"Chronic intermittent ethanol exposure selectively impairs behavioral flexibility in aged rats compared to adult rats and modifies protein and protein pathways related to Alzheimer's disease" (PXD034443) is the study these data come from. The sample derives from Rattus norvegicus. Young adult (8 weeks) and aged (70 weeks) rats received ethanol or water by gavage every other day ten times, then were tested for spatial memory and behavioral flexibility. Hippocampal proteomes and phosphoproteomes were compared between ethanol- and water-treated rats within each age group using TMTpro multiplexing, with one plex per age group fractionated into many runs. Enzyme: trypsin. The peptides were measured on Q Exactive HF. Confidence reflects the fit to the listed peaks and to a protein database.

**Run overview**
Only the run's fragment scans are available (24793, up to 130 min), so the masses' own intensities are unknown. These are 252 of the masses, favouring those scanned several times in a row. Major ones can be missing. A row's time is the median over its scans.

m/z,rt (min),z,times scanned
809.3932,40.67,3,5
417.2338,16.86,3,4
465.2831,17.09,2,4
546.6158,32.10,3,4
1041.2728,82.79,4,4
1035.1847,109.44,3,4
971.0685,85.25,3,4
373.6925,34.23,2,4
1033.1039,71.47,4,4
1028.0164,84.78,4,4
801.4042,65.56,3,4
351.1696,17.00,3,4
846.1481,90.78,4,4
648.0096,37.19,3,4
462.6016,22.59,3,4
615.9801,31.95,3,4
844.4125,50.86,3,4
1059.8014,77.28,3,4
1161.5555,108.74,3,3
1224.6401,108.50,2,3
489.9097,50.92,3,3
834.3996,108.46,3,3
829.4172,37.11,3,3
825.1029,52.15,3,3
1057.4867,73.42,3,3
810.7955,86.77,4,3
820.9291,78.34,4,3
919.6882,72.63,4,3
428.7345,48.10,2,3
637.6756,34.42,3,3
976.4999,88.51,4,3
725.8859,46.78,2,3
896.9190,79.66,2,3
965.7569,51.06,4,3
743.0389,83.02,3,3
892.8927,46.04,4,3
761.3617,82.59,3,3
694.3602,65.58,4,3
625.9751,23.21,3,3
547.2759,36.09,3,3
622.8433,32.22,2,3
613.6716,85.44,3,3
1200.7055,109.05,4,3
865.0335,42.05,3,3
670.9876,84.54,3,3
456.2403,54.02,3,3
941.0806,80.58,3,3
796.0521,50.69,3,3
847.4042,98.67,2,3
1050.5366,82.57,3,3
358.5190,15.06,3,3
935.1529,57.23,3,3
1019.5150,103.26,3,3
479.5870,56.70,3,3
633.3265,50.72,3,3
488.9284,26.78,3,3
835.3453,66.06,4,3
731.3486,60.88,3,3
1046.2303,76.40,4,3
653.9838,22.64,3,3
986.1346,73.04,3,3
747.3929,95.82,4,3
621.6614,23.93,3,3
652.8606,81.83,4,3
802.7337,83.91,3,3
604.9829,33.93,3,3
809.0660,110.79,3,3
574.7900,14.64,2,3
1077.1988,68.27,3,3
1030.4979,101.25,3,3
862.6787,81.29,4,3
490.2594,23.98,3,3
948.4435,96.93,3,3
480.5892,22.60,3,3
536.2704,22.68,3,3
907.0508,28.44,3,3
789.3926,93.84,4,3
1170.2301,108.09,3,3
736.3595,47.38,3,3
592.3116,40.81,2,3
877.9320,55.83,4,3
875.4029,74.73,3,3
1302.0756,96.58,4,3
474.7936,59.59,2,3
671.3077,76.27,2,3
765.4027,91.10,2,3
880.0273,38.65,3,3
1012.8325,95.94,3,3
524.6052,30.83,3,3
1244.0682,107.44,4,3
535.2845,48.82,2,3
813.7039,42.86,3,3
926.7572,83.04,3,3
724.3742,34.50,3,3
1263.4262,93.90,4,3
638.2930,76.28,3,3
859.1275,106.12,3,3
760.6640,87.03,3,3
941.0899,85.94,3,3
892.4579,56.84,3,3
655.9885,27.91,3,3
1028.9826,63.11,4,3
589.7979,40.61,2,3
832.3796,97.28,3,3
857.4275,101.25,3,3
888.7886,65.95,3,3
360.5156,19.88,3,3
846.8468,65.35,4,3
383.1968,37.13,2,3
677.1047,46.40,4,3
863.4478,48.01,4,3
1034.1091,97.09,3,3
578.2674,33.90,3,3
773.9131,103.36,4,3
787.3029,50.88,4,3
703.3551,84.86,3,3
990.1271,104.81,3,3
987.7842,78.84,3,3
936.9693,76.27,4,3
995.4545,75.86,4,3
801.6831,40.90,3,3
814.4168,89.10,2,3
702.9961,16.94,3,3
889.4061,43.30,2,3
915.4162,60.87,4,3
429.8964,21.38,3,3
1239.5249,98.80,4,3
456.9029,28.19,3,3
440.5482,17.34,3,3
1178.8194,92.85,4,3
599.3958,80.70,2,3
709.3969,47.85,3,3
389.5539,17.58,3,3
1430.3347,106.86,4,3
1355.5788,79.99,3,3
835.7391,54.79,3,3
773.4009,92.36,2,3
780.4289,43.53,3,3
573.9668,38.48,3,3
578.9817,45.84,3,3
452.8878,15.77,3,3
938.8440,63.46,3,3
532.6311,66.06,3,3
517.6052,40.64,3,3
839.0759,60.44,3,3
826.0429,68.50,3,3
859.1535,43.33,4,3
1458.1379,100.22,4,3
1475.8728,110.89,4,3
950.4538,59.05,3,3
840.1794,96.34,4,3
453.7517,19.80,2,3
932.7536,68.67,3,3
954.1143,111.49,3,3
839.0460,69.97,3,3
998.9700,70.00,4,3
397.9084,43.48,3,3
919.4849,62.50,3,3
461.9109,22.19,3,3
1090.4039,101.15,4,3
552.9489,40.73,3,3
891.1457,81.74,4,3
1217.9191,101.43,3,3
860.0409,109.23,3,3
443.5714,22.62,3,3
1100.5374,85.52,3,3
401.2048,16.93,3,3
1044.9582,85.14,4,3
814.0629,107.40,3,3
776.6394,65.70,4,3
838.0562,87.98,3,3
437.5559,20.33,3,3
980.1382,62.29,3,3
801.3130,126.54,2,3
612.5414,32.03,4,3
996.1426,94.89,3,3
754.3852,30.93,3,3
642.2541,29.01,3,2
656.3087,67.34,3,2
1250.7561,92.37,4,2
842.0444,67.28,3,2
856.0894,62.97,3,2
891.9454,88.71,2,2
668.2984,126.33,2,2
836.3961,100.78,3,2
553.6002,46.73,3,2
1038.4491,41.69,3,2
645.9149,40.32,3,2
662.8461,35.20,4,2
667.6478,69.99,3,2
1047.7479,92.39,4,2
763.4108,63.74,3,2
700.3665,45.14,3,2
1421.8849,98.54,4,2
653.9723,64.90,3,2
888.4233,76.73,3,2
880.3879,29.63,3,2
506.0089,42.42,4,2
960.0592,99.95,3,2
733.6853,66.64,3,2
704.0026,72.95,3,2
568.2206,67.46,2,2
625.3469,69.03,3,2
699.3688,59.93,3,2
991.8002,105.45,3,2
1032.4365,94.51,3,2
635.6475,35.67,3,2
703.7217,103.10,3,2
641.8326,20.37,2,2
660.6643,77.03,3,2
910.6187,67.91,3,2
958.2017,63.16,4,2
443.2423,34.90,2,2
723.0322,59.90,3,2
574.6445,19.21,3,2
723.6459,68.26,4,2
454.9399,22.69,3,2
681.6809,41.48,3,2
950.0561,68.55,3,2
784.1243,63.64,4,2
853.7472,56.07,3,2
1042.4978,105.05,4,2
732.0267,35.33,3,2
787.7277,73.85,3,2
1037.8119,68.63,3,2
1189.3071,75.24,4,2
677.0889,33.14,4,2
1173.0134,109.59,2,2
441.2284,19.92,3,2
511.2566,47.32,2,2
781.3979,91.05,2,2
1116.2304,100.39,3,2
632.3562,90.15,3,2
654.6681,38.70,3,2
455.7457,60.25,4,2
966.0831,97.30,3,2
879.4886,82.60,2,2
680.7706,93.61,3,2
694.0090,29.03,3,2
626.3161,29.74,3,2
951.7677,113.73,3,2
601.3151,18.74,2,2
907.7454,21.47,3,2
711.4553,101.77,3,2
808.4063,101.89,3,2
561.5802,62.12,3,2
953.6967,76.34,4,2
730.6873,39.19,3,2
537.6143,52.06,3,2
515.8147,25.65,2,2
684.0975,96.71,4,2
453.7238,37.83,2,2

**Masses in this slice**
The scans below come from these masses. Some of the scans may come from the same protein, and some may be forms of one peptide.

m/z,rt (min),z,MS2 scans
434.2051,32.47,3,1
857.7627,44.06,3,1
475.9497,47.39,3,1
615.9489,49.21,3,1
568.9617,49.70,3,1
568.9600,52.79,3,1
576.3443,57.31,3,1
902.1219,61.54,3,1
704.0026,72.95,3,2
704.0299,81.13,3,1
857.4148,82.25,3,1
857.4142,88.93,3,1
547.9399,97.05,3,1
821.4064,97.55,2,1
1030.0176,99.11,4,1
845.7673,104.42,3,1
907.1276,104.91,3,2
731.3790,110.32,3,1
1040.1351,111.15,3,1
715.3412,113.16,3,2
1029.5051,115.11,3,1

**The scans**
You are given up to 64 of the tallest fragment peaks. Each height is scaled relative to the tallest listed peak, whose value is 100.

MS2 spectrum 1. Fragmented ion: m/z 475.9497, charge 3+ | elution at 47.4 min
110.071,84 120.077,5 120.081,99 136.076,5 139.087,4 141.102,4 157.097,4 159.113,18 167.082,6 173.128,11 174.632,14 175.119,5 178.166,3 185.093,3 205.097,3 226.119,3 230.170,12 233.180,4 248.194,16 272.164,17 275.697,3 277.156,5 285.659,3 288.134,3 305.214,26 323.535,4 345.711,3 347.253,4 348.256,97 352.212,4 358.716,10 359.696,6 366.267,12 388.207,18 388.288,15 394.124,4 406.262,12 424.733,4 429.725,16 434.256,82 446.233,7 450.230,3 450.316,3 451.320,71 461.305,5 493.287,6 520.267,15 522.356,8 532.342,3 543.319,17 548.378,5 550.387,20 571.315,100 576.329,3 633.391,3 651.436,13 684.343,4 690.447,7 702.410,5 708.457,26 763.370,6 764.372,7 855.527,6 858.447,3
What each peak is: y1 (451.320), y2 (550.387), y2++ (275.697), y3 (651.436), y4 (708.457), y5 (855.527), b1 (434.256), b2 (571.315), b3++ (359.696), b4++ (388.207), y4-H2O (690.447), b2-H2O++ (277.156), b5-H2O (858.447), b5-H2O++ (429.725), a1 (406.262), a2 (543.319), internal-FG (205.097), imm(H) (110.071), imm(F) (120.081), cleaved tag (305.214)
Assignment: [TMTpro]-EHFGTVK[TMTpro] (confidence 99%)
Source protein: Translin (Tsn, E9PT79)

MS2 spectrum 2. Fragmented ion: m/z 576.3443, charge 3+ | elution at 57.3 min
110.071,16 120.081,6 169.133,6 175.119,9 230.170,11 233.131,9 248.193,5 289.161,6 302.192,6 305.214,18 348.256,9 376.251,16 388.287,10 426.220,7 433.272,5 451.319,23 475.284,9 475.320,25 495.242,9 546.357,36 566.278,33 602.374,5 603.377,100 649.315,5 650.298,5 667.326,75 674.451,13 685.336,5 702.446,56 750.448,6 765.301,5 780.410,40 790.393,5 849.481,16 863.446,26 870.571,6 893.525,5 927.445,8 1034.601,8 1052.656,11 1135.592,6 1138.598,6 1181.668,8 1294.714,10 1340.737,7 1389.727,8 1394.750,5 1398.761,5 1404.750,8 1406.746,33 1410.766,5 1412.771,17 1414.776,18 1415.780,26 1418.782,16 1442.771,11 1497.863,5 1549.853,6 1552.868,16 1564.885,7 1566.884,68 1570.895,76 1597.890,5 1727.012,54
What each peak is: y1 (451.319), y7 (1034.601), y8 (1181.668), b2 (433.272), b3 (546.357), b5 (750.448), precursor (1727.012), imm(F) (120.081), cleaved tag (305.214)
Assignment: [TMTpro]-GALFGANANRK[TMTpro] (confidence 85%)
Source protein: V-type proton ATPase subunit E 1 (Atp6v1e1, Q6PCU2)

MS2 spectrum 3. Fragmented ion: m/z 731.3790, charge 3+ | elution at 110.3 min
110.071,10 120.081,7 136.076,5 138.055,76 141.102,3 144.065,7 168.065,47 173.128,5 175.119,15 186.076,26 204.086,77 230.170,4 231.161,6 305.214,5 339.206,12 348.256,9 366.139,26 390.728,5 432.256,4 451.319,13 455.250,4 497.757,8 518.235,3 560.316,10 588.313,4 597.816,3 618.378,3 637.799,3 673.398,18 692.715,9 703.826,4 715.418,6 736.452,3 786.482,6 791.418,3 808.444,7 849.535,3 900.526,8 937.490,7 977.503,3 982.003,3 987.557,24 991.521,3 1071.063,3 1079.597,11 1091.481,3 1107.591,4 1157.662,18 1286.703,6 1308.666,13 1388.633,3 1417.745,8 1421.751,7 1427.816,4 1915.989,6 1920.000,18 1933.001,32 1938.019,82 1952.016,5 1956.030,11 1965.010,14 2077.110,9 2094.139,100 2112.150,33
What each peak is: y1 (175.119), y4 (432.256), y5 (560.316), y6 (673.398), y7 (786.482), y8 (900.526), y9 (987.557), y11 (1157.662), y12 (1286.703), y13 (1417.745), b1++ (231.161), b5++ (518.235), b9++ (703.826), b3-H3PO4++ (339.206), b4-H3PO4 (808.444), b5-H3PO4 (937.490), b6-H3PO4++ (497.757), b7-H3PO4 (1107.591), b8-H3PO4++ (597.816), b8-H2O++ (637.799), b9-H3PO4 (1308.666), b9-H2O (1388.633), b10-H3PO4 (1421.751), imm(F) (120.081), cleaved tag (305.214)
Assignment: [TMTpro]-RFS[Phospho]MEGISNILQSGIR (confidence 99%)
Source protein: Fasciculation and elongation protein zeta-1 (Fez1, P97577)

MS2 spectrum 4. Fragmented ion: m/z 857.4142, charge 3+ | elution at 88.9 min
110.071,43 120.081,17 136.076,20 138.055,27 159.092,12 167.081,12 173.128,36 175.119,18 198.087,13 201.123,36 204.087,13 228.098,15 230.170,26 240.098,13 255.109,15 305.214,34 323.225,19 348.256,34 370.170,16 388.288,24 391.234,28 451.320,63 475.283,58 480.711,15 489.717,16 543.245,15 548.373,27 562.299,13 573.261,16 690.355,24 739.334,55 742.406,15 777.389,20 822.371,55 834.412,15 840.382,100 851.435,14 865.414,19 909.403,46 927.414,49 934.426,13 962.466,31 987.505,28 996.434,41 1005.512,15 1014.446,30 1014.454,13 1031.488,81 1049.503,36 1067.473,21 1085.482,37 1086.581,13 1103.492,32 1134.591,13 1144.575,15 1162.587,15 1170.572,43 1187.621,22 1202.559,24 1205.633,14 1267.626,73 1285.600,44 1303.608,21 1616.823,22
What each peak is: y12 (1170.572), y13 (1267.626), b2 (573.261), b8 (1103.492), b9 (1202.559), b10 (1303.608), y2-H2O (201.123), b2-H3PO4 (475.283), b4-H2O (739.334), b5-H2O (840.382), b6-H2O (927.414), b7-H2O (1014.446), b8-H3PO4 (1005.512), b8-H2O (1085.482), b10-H3PO4 (1205.633), b10-H2O (1285.600), internal-PPPV (391.234), internal-PPPVGN (562.299), cleaved tag (305.214)
Assignment: [TMTpro]-TS[Phospho]PSTSSAVTPPPVGNQSGQSIS (confidence 60%)
Source protein: Isoform XA of Plasma membrane calcium-transporting ATPase 4 (Atp2b4, Q64542-2), if the peptide is right

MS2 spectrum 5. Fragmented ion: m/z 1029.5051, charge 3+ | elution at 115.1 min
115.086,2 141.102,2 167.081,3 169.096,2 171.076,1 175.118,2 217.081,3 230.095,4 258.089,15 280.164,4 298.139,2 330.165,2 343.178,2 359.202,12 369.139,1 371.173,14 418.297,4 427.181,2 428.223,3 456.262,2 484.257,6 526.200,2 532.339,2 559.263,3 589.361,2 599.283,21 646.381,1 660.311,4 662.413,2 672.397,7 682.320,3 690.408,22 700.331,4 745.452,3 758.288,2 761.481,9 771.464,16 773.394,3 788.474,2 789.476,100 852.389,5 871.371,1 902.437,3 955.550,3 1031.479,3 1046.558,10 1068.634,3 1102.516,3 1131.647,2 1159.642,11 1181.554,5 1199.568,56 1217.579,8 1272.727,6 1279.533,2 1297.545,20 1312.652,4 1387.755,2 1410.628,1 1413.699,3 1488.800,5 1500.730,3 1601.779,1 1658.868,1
What each peak is: y1 (175.118), y3 (359.202), y4 (526.200), y6 (758.288), y7 (871.371), y11 (1297.545), y12 (1410.628), y23+++ (852.389), b1 (418.297), b2 (532.339), b3 (589.361), b4 (690.408), b5 (789.476), b7 (1046.558), b8 (1159.642), b9 (1272.727), b10 (1387.755), b11 (1488.800), y4-H3PO4 (428.223), y5-H3PO4 (559.263), y6-H3PO4 (660.311), y7-H3PO4 (773.394), y7-H2O++ (427.181), y8-H3PO4 (902.437), y9-H3PO4 (1031.479), y10-H3PO4 (1102.516), y11-H3PO4 (1199.568), y11-H2O (1279.533), y12-H3PO4 (1312.652), y13-H3PO4 (1413.699), y14-H3PO4 (1500.730), y15-H3PO4 (1601.779), b4-H2O (672.397), b5-H2O (771.464), b13-H2O (1658.868), a4 (662.413), a5 (761.481), a8 (1131.647), internal-PA-CO (141.102), internal-PA (169.096), internal-DT (217.081), internal-PC[Carbamidomethyl]-CO (230.095), internal-PC[Carbamidomethyl] (258.089), internal-PAE (298.139), internal-LDT (330.165), internal-PC[Carbamidomethyl]L (371.173), internal-PC[Carbamidomethyl]LL (484.257), internal-PC[Carbamidomethyl]LLD (599.283), internal-PC[Carbamidomethyl]LLDT (700.331)
Assignment: [TMTpro]-LNGTVPC[Carbamidomethyl]LLDTSTIPAEELTMS[Phospho]PSR (confidence 99%)
Source protein: STE20-related kinase adapter protein alpha (Strada, Q7TNZ6)

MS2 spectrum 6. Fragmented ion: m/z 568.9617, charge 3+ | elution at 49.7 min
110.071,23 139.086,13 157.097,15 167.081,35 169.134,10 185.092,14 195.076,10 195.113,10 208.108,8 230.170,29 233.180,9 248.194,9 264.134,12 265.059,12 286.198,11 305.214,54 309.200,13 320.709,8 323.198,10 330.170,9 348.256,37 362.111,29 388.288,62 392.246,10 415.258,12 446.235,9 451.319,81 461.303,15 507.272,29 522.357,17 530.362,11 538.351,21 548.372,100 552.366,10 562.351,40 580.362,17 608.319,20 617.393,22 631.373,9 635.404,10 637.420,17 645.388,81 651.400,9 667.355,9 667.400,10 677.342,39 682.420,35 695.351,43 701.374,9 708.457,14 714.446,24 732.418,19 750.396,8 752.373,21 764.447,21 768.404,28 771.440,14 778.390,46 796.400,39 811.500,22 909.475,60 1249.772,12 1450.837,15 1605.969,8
What each peak is: y1 (451.319), y2 (548.372), y5 (909.475), b1 (392.246), b2 (507.272), b3 (608.319), b4 (695.351), b5 (796.400), y2-H2O (530.362), y3-H3PO4 (617.393), y3-H3PO4++ (309.200), y4-H3PO4 (714.446), y5-H3PO4 (811.500), y5-H2O++ (446.235), b4-H2O (677.342), b5-H2O (778.390), a4 (667.355), a5 (768.404), internal-PPS[Phospho] (362.111), cleaved tag (305.214)
Assignment: [TMTpro]-SDTSTPPS[Phospho]PK[TMTpro] (confidence 99%)
Source protein: Calnexin (Canx, P35565)

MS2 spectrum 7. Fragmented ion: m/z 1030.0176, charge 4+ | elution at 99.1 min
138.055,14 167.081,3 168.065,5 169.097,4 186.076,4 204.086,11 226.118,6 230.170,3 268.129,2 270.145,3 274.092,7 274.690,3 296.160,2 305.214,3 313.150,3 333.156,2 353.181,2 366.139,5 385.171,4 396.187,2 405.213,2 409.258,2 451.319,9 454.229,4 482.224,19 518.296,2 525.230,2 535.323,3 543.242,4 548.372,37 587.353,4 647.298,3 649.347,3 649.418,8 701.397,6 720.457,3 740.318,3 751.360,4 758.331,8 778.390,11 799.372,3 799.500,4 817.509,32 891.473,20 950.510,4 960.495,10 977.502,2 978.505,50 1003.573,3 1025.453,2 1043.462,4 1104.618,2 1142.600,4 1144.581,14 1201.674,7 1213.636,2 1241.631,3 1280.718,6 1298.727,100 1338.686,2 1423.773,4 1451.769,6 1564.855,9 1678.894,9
What each peak is: y1 (451.319), y2 (548.372), y2++ (274.690), y3 (649.418), y4 (720.457), y5 (817.509), y5++ (409.258), y7 (1003.573), y8 (1104.618), y9 (1201.674), y10 (1298.727), b3 (649.347), b4 (778.390), b5 (891.473), b6 (978.505), y5-H2O (799.500), y10-H2O (1280.718), b6-H2O (960.495), b8-H3PO4 (1144.581), b9-H3PO4 (1241.631), b10-H3PO4 (1338.686), b11-H3PO4 (1451.769), b12-H3PO4 (1564.855), b13-H3PO4 (1678.894), a6 (950.510), internal-PA (169.097), internal-PQ (226.118), internal-PAT (270.145), internal-PPT (296.160), internal-PQS (313.150), internal-PPTG (353.181), internal-PTGE (385.171), internal-PPTGE (482.224), internal-PPLLN (535.323), internal-PQSTE (543.242), cleaved tag (305.214)
Assignment: [TMTpro]-SQEELSPS[Phospho]PPLLNPSTPQSTESQPPTGEPATPK[TMTpro] (confidence 98%)
Source protein: MSL complex subunit 3 (Msl3, A0A8I6A9H7)

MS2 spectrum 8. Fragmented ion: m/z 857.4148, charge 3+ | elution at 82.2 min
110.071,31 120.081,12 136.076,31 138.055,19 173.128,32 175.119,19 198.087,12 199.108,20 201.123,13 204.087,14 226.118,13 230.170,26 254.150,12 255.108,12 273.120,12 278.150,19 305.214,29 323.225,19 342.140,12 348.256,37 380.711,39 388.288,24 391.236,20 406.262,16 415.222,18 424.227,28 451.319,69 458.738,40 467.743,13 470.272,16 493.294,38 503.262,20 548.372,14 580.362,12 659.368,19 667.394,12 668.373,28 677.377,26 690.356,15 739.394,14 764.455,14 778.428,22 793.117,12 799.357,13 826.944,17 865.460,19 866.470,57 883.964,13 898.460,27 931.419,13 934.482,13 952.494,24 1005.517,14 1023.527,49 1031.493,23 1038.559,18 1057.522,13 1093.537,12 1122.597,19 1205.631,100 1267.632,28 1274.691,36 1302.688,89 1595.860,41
What each peak is: y13 (1267.632), b1 (406.262), b2 (493.294), b4 (677.377), b5 (778.428), b6 (865.460), b7 (952.494), b8 (1023.527), b9 (1122.597), y2-H2O (201.123), b4-H2O (659.368), b7-H2O (934.482), b8-H2O (1005.517), b10-H3PO4 (1205.631), b11-H3PO4 (1302.688), b14-H3PO4 (1595.860), internal-PVG (254.150), internal-QSG-H2O (255.108), internal-QSG (273.120), internal-PPPV (391.236), cleaved tag (305.214)
Assignment: [TMTpro]-TSPSTSSAVT[Phospho]PPPVGNQSGQSIS (confidence 99%)
Source protein: Isoform XA of Plasma membrane calcium-transporting ATPase 4 (Atp2b4, Q64542-2)

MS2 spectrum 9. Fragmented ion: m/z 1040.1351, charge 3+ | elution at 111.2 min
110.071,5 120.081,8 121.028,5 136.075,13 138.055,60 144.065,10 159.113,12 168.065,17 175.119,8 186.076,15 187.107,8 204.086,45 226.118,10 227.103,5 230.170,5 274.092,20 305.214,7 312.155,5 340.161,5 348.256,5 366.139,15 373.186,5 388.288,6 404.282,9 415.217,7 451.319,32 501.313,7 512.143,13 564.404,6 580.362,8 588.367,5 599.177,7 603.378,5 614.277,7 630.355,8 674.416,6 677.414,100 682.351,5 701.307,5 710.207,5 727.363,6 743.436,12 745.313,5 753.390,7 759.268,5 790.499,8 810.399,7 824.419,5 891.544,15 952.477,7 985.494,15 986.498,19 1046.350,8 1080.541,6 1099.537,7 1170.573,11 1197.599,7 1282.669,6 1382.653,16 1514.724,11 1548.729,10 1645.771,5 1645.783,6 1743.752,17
What each peak is: nothing assigned
Assignment: unassigned

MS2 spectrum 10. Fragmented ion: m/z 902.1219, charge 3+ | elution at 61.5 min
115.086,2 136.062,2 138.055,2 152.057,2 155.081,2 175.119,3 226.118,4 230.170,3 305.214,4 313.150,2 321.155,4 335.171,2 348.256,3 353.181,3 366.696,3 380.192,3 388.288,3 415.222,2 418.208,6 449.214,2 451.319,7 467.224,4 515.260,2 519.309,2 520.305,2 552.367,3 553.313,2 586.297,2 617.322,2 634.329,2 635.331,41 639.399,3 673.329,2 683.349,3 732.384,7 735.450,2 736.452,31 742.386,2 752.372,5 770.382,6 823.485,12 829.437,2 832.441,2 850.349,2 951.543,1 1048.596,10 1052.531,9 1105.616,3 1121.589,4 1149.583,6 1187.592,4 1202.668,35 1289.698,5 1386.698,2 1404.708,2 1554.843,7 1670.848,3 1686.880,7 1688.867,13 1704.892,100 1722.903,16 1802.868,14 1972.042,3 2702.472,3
What each peak is: y1 (451.319), y2 (552.367), y3 (639.399), y4 (736.452), y5 (823.485), y6 (951.543), y7 (1048.596), y8 (1105.616), y8++ (553.313), y9 (1202.668), y10 (1289.698), y13 (1554.843), b2 (520.305), b3 (635.331), b4 (732.384), b5 (829.437), y18-H3PO4 (1972.042), b3-H2O (617.322), b8-H3PO4 (1052.531), b9-H3PO4 (1149.583), b12-H3PO4 (1404.708), internal-PG (155.081), internal-PQ (226.118), internal-PQS (313.150), internal-PPAS (353.181), internal-PGPQ (380.192), internal-PGPQS (467.224), cleaved tag (305.214)
Assignment: [TMTpro]-SQDPPPGS[Phospho]PPASPGPQSPSTK[TMTpro] (confidence 99%)
Source protein: Ral guanine nucleotide dissociation stimulator like 3 (Ralgdsl3, A0ABK0LCF5)

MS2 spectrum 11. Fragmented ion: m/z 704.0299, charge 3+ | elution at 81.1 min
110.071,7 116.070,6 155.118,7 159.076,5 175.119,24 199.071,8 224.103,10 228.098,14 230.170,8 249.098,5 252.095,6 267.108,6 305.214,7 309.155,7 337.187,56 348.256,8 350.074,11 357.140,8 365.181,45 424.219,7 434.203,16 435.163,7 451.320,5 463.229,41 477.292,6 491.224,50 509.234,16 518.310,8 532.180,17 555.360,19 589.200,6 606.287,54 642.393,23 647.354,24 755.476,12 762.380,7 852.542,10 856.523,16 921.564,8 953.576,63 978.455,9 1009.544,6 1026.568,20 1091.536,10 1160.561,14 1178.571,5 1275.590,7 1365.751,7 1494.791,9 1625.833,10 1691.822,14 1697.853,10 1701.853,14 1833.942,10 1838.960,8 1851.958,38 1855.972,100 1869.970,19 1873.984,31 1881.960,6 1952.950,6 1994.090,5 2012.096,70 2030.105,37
What each peak is: y1 (175.119), y4 (518.310), y5 (647.354), y6 (762.380), y8 (978.455), y9 (1091.536), b2 (852.542), y10-H3PO4 (1160.561), y11-H3PO4 (1275.590), b3-H3PO4 (921.564), b7-H3PO4 (1365.751), b8-H3PO4 (1494.791), b9-H3PO4 (1625.833), cleaved tag (305.214)
Assignment: [TMTpro]-K[TMTpro]DS[Phospho]ISEDEMVLR (confidence 90%)
Source protein: WD and tetratricopeptide repeats protein 1 (Wdtc1, A6ISW4)

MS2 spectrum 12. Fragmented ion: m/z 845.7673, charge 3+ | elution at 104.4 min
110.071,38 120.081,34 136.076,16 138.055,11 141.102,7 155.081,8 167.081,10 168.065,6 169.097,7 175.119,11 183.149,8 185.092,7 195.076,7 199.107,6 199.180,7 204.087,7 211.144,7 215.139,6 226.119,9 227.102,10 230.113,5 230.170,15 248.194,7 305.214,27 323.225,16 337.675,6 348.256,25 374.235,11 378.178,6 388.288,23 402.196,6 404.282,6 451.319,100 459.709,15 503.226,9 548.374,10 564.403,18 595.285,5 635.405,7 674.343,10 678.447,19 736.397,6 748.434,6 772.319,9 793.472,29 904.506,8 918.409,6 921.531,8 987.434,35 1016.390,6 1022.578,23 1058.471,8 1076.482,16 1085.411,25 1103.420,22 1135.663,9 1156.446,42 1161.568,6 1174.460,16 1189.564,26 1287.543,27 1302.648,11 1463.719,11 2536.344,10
What each peak is: y1 (451.319), y2 (564.403), y3 (678.447), y4 (793.472), y5 (921.531), y6 (1022.578), y7 (1135.663), b4 (772.319), b6 (1016.390), b7 (1103.420), b8 (1174.460), b9 (1287.543), y5-NH3 (904.506), b4-H3PO4 (674.343), b6-H3PO4 (918.409), b7-H2O (1085.411), b8-H3PO4 (1076.482), b8-H2O (1156.446), b9-H3PO4 (1189.564), b10-H3PO4 (1302.648), internal-LT (215.139), internal-TQ (230.113), cleaved tag (305.214)
Assignment: [TMTpro]-S[Phospho]QGDEDSALILTQDNLK[TMTpro] (confidence 99%)
Source protein: Myotubularin related protein 7 (Mtmr7, A0A8I6GGY0)

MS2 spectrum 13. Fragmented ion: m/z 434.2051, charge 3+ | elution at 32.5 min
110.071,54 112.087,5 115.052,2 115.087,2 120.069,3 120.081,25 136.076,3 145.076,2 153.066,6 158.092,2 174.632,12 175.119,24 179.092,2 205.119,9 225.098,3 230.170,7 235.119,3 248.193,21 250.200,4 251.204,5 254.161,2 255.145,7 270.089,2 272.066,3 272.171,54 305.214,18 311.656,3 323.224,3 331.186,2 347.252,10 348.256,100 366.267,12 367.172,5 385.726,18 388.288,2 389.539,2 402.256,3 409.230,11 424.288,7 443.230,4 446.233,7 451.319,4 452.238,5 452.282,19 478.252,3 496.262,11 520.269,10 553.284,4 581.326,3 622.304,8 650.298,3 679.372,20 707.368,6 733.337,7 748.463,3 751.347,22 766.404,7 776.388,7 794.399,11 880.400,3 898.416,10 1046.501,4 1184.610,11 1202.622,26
What each peak is: y1 (175.119), y2 (272.171), y3 (409.230), y3++ (205.119), y4 (496.262), y5 (553.284), b1 (452.282), b2 (581.326), y1-NH3 (158.092), y2-H2O (254.161), y2-NH3 (255.145), y4-H2O (478.252), y6-H3PO4 (622.304), y6-H3PO4++ (311.656), y7-H3PO4 (751.347), b4-H3PO4 (707.368), b5-H3PO4 (794.399), a1 (424.288), internal-SH (225.098), internal-HP (235.119), imm(H) (110.071), imm(R-NH3) (112.087), imm(F) (120.081), cleaved tag (305.214)
Assignment: [TMTpro]-FES[Phospho]GSHPR (confidence 99%)
Source protein: Guanylate cyclase soluble subunit alpha-2 (Gucy1a2, Q9WVI4)

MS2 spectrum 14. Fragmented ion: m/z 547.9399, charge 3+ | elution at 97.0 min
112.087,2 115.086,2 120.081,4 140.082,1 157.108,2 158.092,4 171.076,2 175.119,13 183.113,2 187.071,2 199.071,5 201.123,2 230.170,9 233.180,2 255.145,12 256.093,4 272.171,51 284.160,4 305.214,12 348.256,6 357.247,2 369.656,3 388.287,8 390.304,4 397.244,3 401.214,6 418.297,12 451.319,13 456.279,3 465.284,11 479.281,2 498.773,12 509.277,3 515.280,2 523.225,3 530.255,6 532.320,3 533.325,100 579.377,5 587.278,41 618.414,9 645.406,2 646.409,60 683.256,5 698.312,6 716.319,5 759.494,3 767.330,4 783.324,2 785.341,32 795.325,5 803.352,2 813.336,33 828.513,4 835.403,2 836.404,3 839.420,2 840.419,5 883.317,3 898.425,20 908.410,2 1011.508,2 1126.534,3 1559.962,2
What each peak is: y1 (175.119), y2 (272.171), y3 (401.214), y4 (530.255), y5 (587.278), y6 (716.319), y7 (883.317), b1 (418.297), b2 (533.325), b3 (646.409), b4 (759.494), y1-H2O (157.108), y1-NH3 (158.092), y2-NH3 (255.145), y6-H2O (698.312), y7-H3PO4 (785.341), y8-H3PO4 (898.425), y9-H3PO4 (1011.508), y10-H3PO4 (1126.534), b5-H3PO4 (828.513), a1 (390.304), a3 (618.414), precursor-H3PO4+++ (515.280), internal-EG (187.071), imm(R-NH3) (112.087), cleaved tag (305.214)
Assignment: [TMTpro]-LDLIS[Phospho]EGEEPR (confidence 99%)
Source protein: Equilibrative nucleoside transporter 1 (Slc29a1, O54698)

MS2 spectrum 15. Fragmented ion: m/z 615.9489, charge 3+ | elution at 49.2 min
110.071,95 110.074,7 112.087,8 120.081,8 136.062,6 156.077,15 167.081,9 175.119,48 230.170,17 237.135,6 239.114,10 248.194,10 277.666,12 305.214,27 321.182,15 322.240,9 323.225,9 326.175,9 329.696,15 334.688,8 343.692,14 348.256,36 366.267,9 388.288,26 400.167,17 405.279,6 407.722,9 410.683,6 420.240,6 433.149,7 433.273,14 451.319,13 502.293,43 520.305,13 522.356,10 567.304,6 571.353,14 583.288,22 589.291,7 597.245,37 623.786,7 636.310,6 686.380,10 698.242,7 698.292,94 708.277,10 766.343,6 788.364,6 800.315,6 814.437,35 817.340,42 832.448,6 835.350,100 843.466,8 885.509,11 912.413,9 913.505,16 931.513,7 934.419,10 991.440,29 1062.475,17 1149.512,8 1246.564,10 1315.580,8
What each peak is: y1 (175.119), y4 (597.245), y5 (698.292), y6 (835.350), y7 (934.419), y8 (991.440), y9 (1062.475), y10 (1149.512), y11 (1246.564), y11++ (623.786), b1 (433.273), b6 (912.413), y3-NH3 (433.149), y6-H2O (817.340), y12-H3PO4 (1315.580), b2-H3PO4 (502.293), b4-H3PO4 (686.380), b4-H2O (766.343), b6-H3PO4 (814.437), b7-H3PO4 (913.505), a1 (405.279), precursor-H3PO4+++ (583.288), internal-VH (237.135), internal-HT (239.114), imm(H) (110.071), imm(R-NH3) (112.087), imm(F) (120.081), cleaved tag (305.214)
Assignment: [TMTpro]-QS[Phospho]PSAGVHTFC[Carbamidomethyl]DR (confidence 98%)
Source protein: WD and tetratricopeptide repeats protein 1 (Wdtc1, A6ISW4)

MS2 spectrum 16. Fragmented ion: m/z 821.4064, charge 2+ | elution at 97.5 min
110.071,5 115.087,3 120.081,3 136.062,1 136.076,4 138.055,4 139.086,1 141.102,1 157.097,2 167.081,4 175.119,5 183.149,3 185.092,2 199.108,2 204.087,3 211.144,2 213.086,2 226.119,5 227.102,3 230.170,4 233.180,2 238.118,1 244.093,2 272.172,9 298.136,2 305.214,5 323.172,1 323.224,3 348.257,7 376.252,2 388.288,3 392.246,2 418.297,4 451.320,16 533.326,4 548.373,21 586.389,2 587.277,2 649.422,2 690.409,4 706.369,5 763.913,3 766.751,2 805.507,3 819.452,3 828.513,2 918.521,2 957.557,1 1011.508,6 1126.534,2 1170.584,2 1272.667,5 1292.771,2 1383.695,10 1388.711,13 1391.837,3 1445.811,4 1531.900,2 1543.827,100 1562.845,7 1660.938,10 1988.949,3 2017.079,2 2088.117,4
Same neutral mass as scan 14, in a different charge state. The peaks in common include that scan's b1, b2, y1, y2 and y5.
What each peak is: y1 (175.119), y2 (272.172), y5 (587.277), b1 (418.297), b2 (533.326), y9-H3PO4 (1011.508), y10-H3PO4 (1126.534), b5-H3PO4 (828.513), b6-H3PO4 (957.557), b9-H3PO4 (1272.667), cleaved tag (305.214)
Assignment: [TMTpro]-LDLIS[Phospho]EGEEPR (confidence 90%)
Source protein: Equilibrative nucleoside transporter 1 (Slc29a1, O54698)

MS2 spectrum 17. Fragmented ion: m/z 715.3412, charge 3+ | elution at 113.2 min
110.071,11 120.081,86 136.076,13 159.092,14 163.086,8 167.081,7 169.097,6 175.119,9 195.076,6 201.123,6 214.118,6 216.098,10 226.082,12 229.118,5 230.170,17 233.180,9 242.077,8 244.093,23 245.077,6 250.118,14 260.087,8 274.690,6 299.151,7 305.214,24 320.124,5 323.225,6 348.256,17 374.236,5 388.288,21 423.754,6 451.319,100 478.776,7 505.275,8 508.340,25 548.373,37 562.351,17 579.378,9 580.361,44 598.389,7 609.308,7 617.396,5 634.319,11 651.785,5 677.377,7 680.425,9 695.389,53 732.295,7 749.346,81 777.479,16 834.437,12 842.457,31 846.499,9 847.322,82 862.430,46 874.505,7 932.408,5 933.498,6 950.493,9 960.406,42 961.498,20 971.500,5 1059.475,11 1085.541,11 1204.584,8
What each peak is: y1 (451.319), y2 (580.361), y3 (695.389), y4 (842.457), y5 (971.500), y6 (1085.541), b3 (732.295), b4 (847.322), b5 (960.406), b6 (1059.475), y2-H2O (562.351), y3-H2O (677.377), b2-H3PO4 (505.275), b3-H3PO4 (634.319), b4-H3PO4 (749.346), b5-H3PO4 (862.430), b6-H3PO4 (961.498), b8-H3PO4 (1204.584), a5 (932.408), internal-DL-CO (201.123), internal-VN (214.118), internal-NE-CO (216.098), internal-NE-H2O (226.082), internal-DL (229.118), internal-NE (244.093), internal-ED (245.077), imm(F) (120.081), cleaved tag (305.214)
Assignment: [TMTpro]-S[Phospho]MEDLVNEFDEK[TMTpro] (confidence 99%)
Source protein: Fasciculation and elongation protein zeta-1 (Fez1, P97577)

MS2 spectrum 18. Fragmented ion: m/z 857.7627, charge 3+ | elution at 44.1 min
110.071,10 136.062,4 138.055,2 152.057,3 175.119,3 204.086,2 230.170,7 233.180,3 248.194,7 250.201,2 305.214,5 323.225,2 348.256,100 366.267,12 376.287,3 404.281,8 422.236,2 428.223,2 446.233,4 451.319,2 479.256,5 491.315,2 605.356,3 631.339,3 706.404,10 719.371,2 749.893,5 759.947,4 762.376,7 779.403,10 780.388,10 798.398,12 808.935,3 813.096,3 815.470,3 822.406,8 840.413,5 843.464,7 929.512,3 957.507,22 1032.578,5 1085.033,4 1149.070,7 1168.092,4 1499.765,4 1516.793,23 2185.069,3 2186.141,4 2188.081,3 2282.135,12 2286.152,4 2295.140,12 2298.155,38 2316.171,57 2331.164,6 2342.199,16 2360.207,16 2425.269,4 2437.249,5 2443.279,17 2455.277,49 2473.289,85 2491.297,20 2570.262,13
What each peak is: b1 (404.281), b2 (491.315), b3 (605.356), b4 (706.404), b5 (843.464), b5++ (422.236), b6 (957.507), b6++ (479.256), b14 (2186.141), y11-H3PO4 (1516.793), b16-H3PO4 (2342.199), a1 (376.287), a5 (815.470), a6 (929.512), imm(H) (110.071), cleaved tag (305.214)
Assignment: [TMTpro]-VSNTHNPPSDRDK[TMTpro]ESS[Phospho]I (confidence 50%); or [TMTpro]-VSNTHNPPSDRDK[TMTpro]ES[Phospho]SI (confidence 40%); or [TMTpro]-VSNTHNPPS[Phospho]DRDK[TMTpro]ESSI (confidence 5%)
Same sequence; the site is what is uncertain.
Source protein: Monocarboxylate transporter 2 (Slc16a7, Q63344)

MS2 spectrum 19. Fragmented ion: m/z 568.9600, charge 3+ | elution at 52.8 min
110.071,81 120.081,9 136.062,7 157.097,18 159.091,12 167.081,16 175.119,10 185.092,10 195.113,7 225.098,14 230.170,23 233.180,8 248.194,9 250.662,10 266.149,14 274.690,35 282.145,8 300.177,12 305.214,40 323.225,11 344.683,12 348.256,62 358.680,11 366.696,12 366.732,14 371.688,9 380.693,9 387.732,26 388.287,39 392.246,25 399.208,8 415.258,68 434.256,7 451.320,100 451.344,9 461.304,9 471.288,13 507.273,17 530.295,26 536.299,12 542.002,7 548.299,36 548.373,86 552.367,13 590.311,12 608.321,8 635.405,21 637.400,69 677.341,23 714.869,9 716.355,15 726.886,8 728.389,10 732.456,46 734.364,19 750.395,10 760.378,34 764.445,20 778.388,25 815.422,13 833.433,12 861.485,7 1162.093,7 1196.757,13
What each peak is: y1 (451.320), y2 (548.373), y2++ (274.690), y3 (635.405), y4 (732.456), y4++ (366.732), y5++ (415.258), b1 (392.246), b2 (507.273), b3 (608.321), b3-H2O (590.311), b4-H3PO4 (677.341), b5-H3PO4 (778.388), precursor-H3PO4+++ (536.299), internal-PPS (282.145), cleaved tag (305.214)
Assignment: [TMTpro]-SDTS[Phospho]TPPSPK[TMTpro] (confidence 50%); or [TMTpro]-SDTST[Phospho]PPSPK[TMTpro] (confidence 45%)
Same sequence; the site is what is uncertain.
Source protein: Calnexin (Canx, P35565)

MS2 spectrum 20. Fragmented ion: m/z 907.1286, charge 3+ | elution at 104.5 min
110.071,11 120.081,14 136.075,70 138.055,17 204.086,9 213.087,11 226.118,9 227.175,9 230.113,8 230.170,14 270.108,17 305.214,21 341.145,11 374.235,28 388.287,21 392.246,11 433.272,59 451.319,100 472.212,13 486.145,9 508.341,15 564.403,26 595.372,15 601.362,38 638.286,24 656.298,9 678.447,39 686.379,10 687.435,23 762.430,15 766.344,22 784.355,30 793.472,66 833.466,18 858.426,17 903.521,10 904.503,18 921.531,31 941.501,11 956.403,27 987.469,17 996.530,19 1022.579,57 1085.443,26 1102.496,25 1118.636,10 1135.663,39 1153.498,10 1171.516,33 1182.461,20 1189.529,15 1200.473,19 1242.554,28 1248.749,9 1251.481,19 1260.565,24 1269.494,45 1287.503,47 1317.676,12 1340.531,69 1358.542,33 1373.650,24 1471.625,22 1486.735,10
Against scan 12, the neutral mass is about 184.08 Da heavier. Shared peaks include that scan's y1, y2, y3, y4, y5, y6 and y7. Moved by the same mass: that scan's b4 to 956.403 (b6 here), b6 to 1200.473 (b8 here), b7 to 1287.503 (b9 here), b8 to 1358.542 (b10 here), b9 to 1471.625 (b11 here).
What each peak is: y1 (451.319), y2 (564.403), y3 (678.447), y4 (793.472), y5 (921.531), y6 (1022.579), y7 (1135.663), y8 (1248.749), b1 (472.212), b3 (656.298), b4 (784.355), b6 (956.403), b7 (1085.443), b8 (1200.473), b9 (1287.503), b10 (1358.542), b11 (1471.625), y5-H2O (903.521), y5-NH3 (904.503), y7-NH3 (1118.636), b3-H2O (638.286), b4-H3PO4 (686.379), b4-H2O (766.344), b6-H3PO4 (858.426), b7-H3PO4 (987.469), b8-H3PO4 (1102.496), b8-H2O (1182.461), b9-H3PO4 (1189.529), b9-H2O (1269.494), b10-H3PO4 (1260.565), b10-H2O (1340.531), b11-H3PO4 (1373.650), b12-H3PO4 (1486.735), internal-LI (227.175), internal-TQ (230.113), cleaved tag (305.214)
Assignment: [TMTpro]-S[Phospho]PSQGDEDSALILTQDNLK[TMTpro] (confidence 99%)
Source protein: Myotubularin related protein 7 (Mtmr7, A0A8I6GGY0)

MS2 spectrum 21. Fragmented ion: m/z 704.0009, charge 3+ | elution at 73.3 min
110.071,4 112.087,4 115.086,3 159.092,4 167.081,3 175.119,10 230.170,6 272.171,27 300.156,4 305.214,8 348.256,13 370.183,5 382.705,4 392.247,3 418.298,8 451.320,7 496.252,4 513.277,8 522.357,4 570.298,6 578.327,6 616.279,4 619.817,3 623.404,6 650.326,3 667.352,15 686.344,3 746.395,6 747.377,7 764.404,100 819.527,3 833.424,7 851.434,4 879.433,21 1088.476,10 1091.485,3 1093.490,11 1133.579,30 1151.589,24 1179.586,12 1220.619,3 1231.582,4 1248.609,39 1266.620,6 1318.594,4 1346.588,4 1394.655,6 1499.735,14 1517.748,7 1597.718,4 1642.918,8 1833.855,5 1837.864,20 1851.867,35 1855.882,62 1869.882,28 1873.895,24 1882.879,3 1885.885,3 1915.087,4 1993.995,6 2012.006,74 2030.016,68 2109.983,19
What each peak is: y1 (175.119), y5 (513.277), y6 (570.298), y7 (667.352), y8++ (382.705), y9 (851.434), y12++ (616.279), b1 (418.298), b2 (578.327), b3 (764.404), b4 (879.433), b8 (1346.588), b11 (1597.718), y5-NH3 (496.252), y7-NH3 (650.326), y8-NH3 (747.377), y9-H2O (833.424), y12-H3PO4 (1133.579), b3-H2O (746.395), b8-H3PO4 (1248.609), b11-H3PO4 (1499.735), a8 (1318.594), precursor (2109.983), imm(R-NH3) (112.087), imm(W) (159.092), cleaved tag (305.214)
Assignment: [TMTpro]-LC[Carbamidomethyl]WN[Deamidated]GS[Phospho]RSPPGPPGSR (confidence 90%)
Source protein: Guanylate cyclase soluble subunit alpha-2 (Gucy1a2, Q9WVI4)

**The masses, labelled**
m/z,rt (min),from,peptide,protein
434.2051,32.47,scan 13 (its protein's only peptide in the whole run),[TMTpro]-FES[Phospho]GSHPR,Gucy1a2 (rests on one peptide)
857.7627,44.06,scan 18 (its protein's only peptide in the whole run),[TMTpro]-VSNTHNPPSDRDK[TMTpro]ESS[Phospho]I (site uncertain),Slc16a7 (rests on one peptide)
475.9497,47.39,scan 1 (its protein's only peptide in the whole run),[TMTpro]-EHFGTVK[TMTpro],Tsn (rests on one peptide)
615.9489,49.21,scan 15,[TMTpro]-QS[Phospho]PSAGVHTFC[Carbamidomethyl]DR,Wdtc1
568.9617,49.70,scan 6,[TMTpro]-SDTSTPPS[Phospho]PK[TMTpro],Canx
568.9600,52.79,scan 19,[TMTpro]-SDTS[Phospho]TPPSPK[TMTpro] (site uncertain),Canx
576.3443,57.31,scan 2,[TMTpro]-GALFGANANRK[TMTpro],Atp6v1e1
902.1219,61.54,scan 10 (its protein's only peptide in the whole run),[TMTpro]-SQDPPPGS[Phospho]PPASPGPQSPSTK[TMTpro],Ralgdsl3 (rests on one peptide)
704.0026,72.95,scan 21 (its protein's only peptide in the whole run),[TMTpro]-LC[Carbamidomethyl]WN[Deamidated]GS[Phospho]RSPPGPPGSR,Gucy1a2 (rests on one peptide)
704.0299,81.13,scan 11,[TMTpro]-K[TMTpro]DS[Phospho]ISEDEMVLR,Wdtc1
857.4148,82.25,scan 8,[TMTpro]-TSPSTSSAVT[Phospho]PPPVGNQSGQSIS,Atp2b4
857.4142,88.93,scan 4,[TMTpro]-TS[Phospho]PSTSSAVTPPPVGNQSGQSIS (uncertain),"Atp2b4, if the peptide is right"
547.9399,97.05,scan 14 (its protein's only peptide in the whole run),[TMTpro]-LDLIS[Phospho]EGEEPR,Slc29a1 (rests on one peptide)
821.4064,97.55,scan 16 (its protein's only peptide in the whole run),[TMTpro]-LDLIS[Phospho]EGEEPR,Slc29a1 (rests on one peptide)
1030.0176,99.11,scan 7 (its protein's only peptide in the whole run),[TMTpro]-SQEELSPS[Phospho]PPLLNPSTPQSTESQPPTGEPATPK[TMTpro],Msl3 (rests on one peptide)
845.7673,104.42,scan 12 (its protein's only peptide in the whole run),[TMTpro]-S[Phospho]QGDEDSALILTQDNLK[TMTpro],Mtmr7 (rests on one peptide)
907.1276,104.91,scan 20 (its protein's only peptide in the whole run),[TMTpro]-S[Phospho]PSQGDEDSALILTQDNLK[TMTpro],Mtmr7 (rests on one peptide)
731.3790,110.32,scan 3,[TMTpro]-RFS[Phospho]MEGISNILQSGIR,Fez1
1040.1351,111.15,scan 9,unknown,-
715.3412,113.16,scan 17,[TMTpro]-S[Phospho]MEDLVNEFDEK[TMTpro],Fez1
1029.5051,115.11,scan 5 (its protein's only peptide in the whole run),[TMTpro]-LNGTVPC[Carbamidomethyl]LLDTSTIPAEELTMS[Phospho]PSR,Strada (rests on one peptide)

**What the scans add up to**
- Scans 3 and 17: 2 peptides of Fasciculation and elongation protein zeta-1 (Fez1, P97577). These scans cover residues 58-69 and 315-330 of its 393 residues.
- Scans 11 and 15: 2 peptides of WD and tetratricopeptide repeats protein 1 (Wdtc1, A6ISW4). These scans cover residues 226-238 and 508-519 of its 676 residues.
- Scans 12 and 20: 2 peptides of Myotubularin related protein 7 (Mtmr7, A0A8I6GGY0). These scans cover residues 617-635 of its 684 residues.
- Scans 13 and 21: 2 peptides of Guanylate cyclase soluble subunit alpha-2 (Gucy1a2, Q9WVI4). These scans cover residues 34-49 and 645-652 of its 730 residues.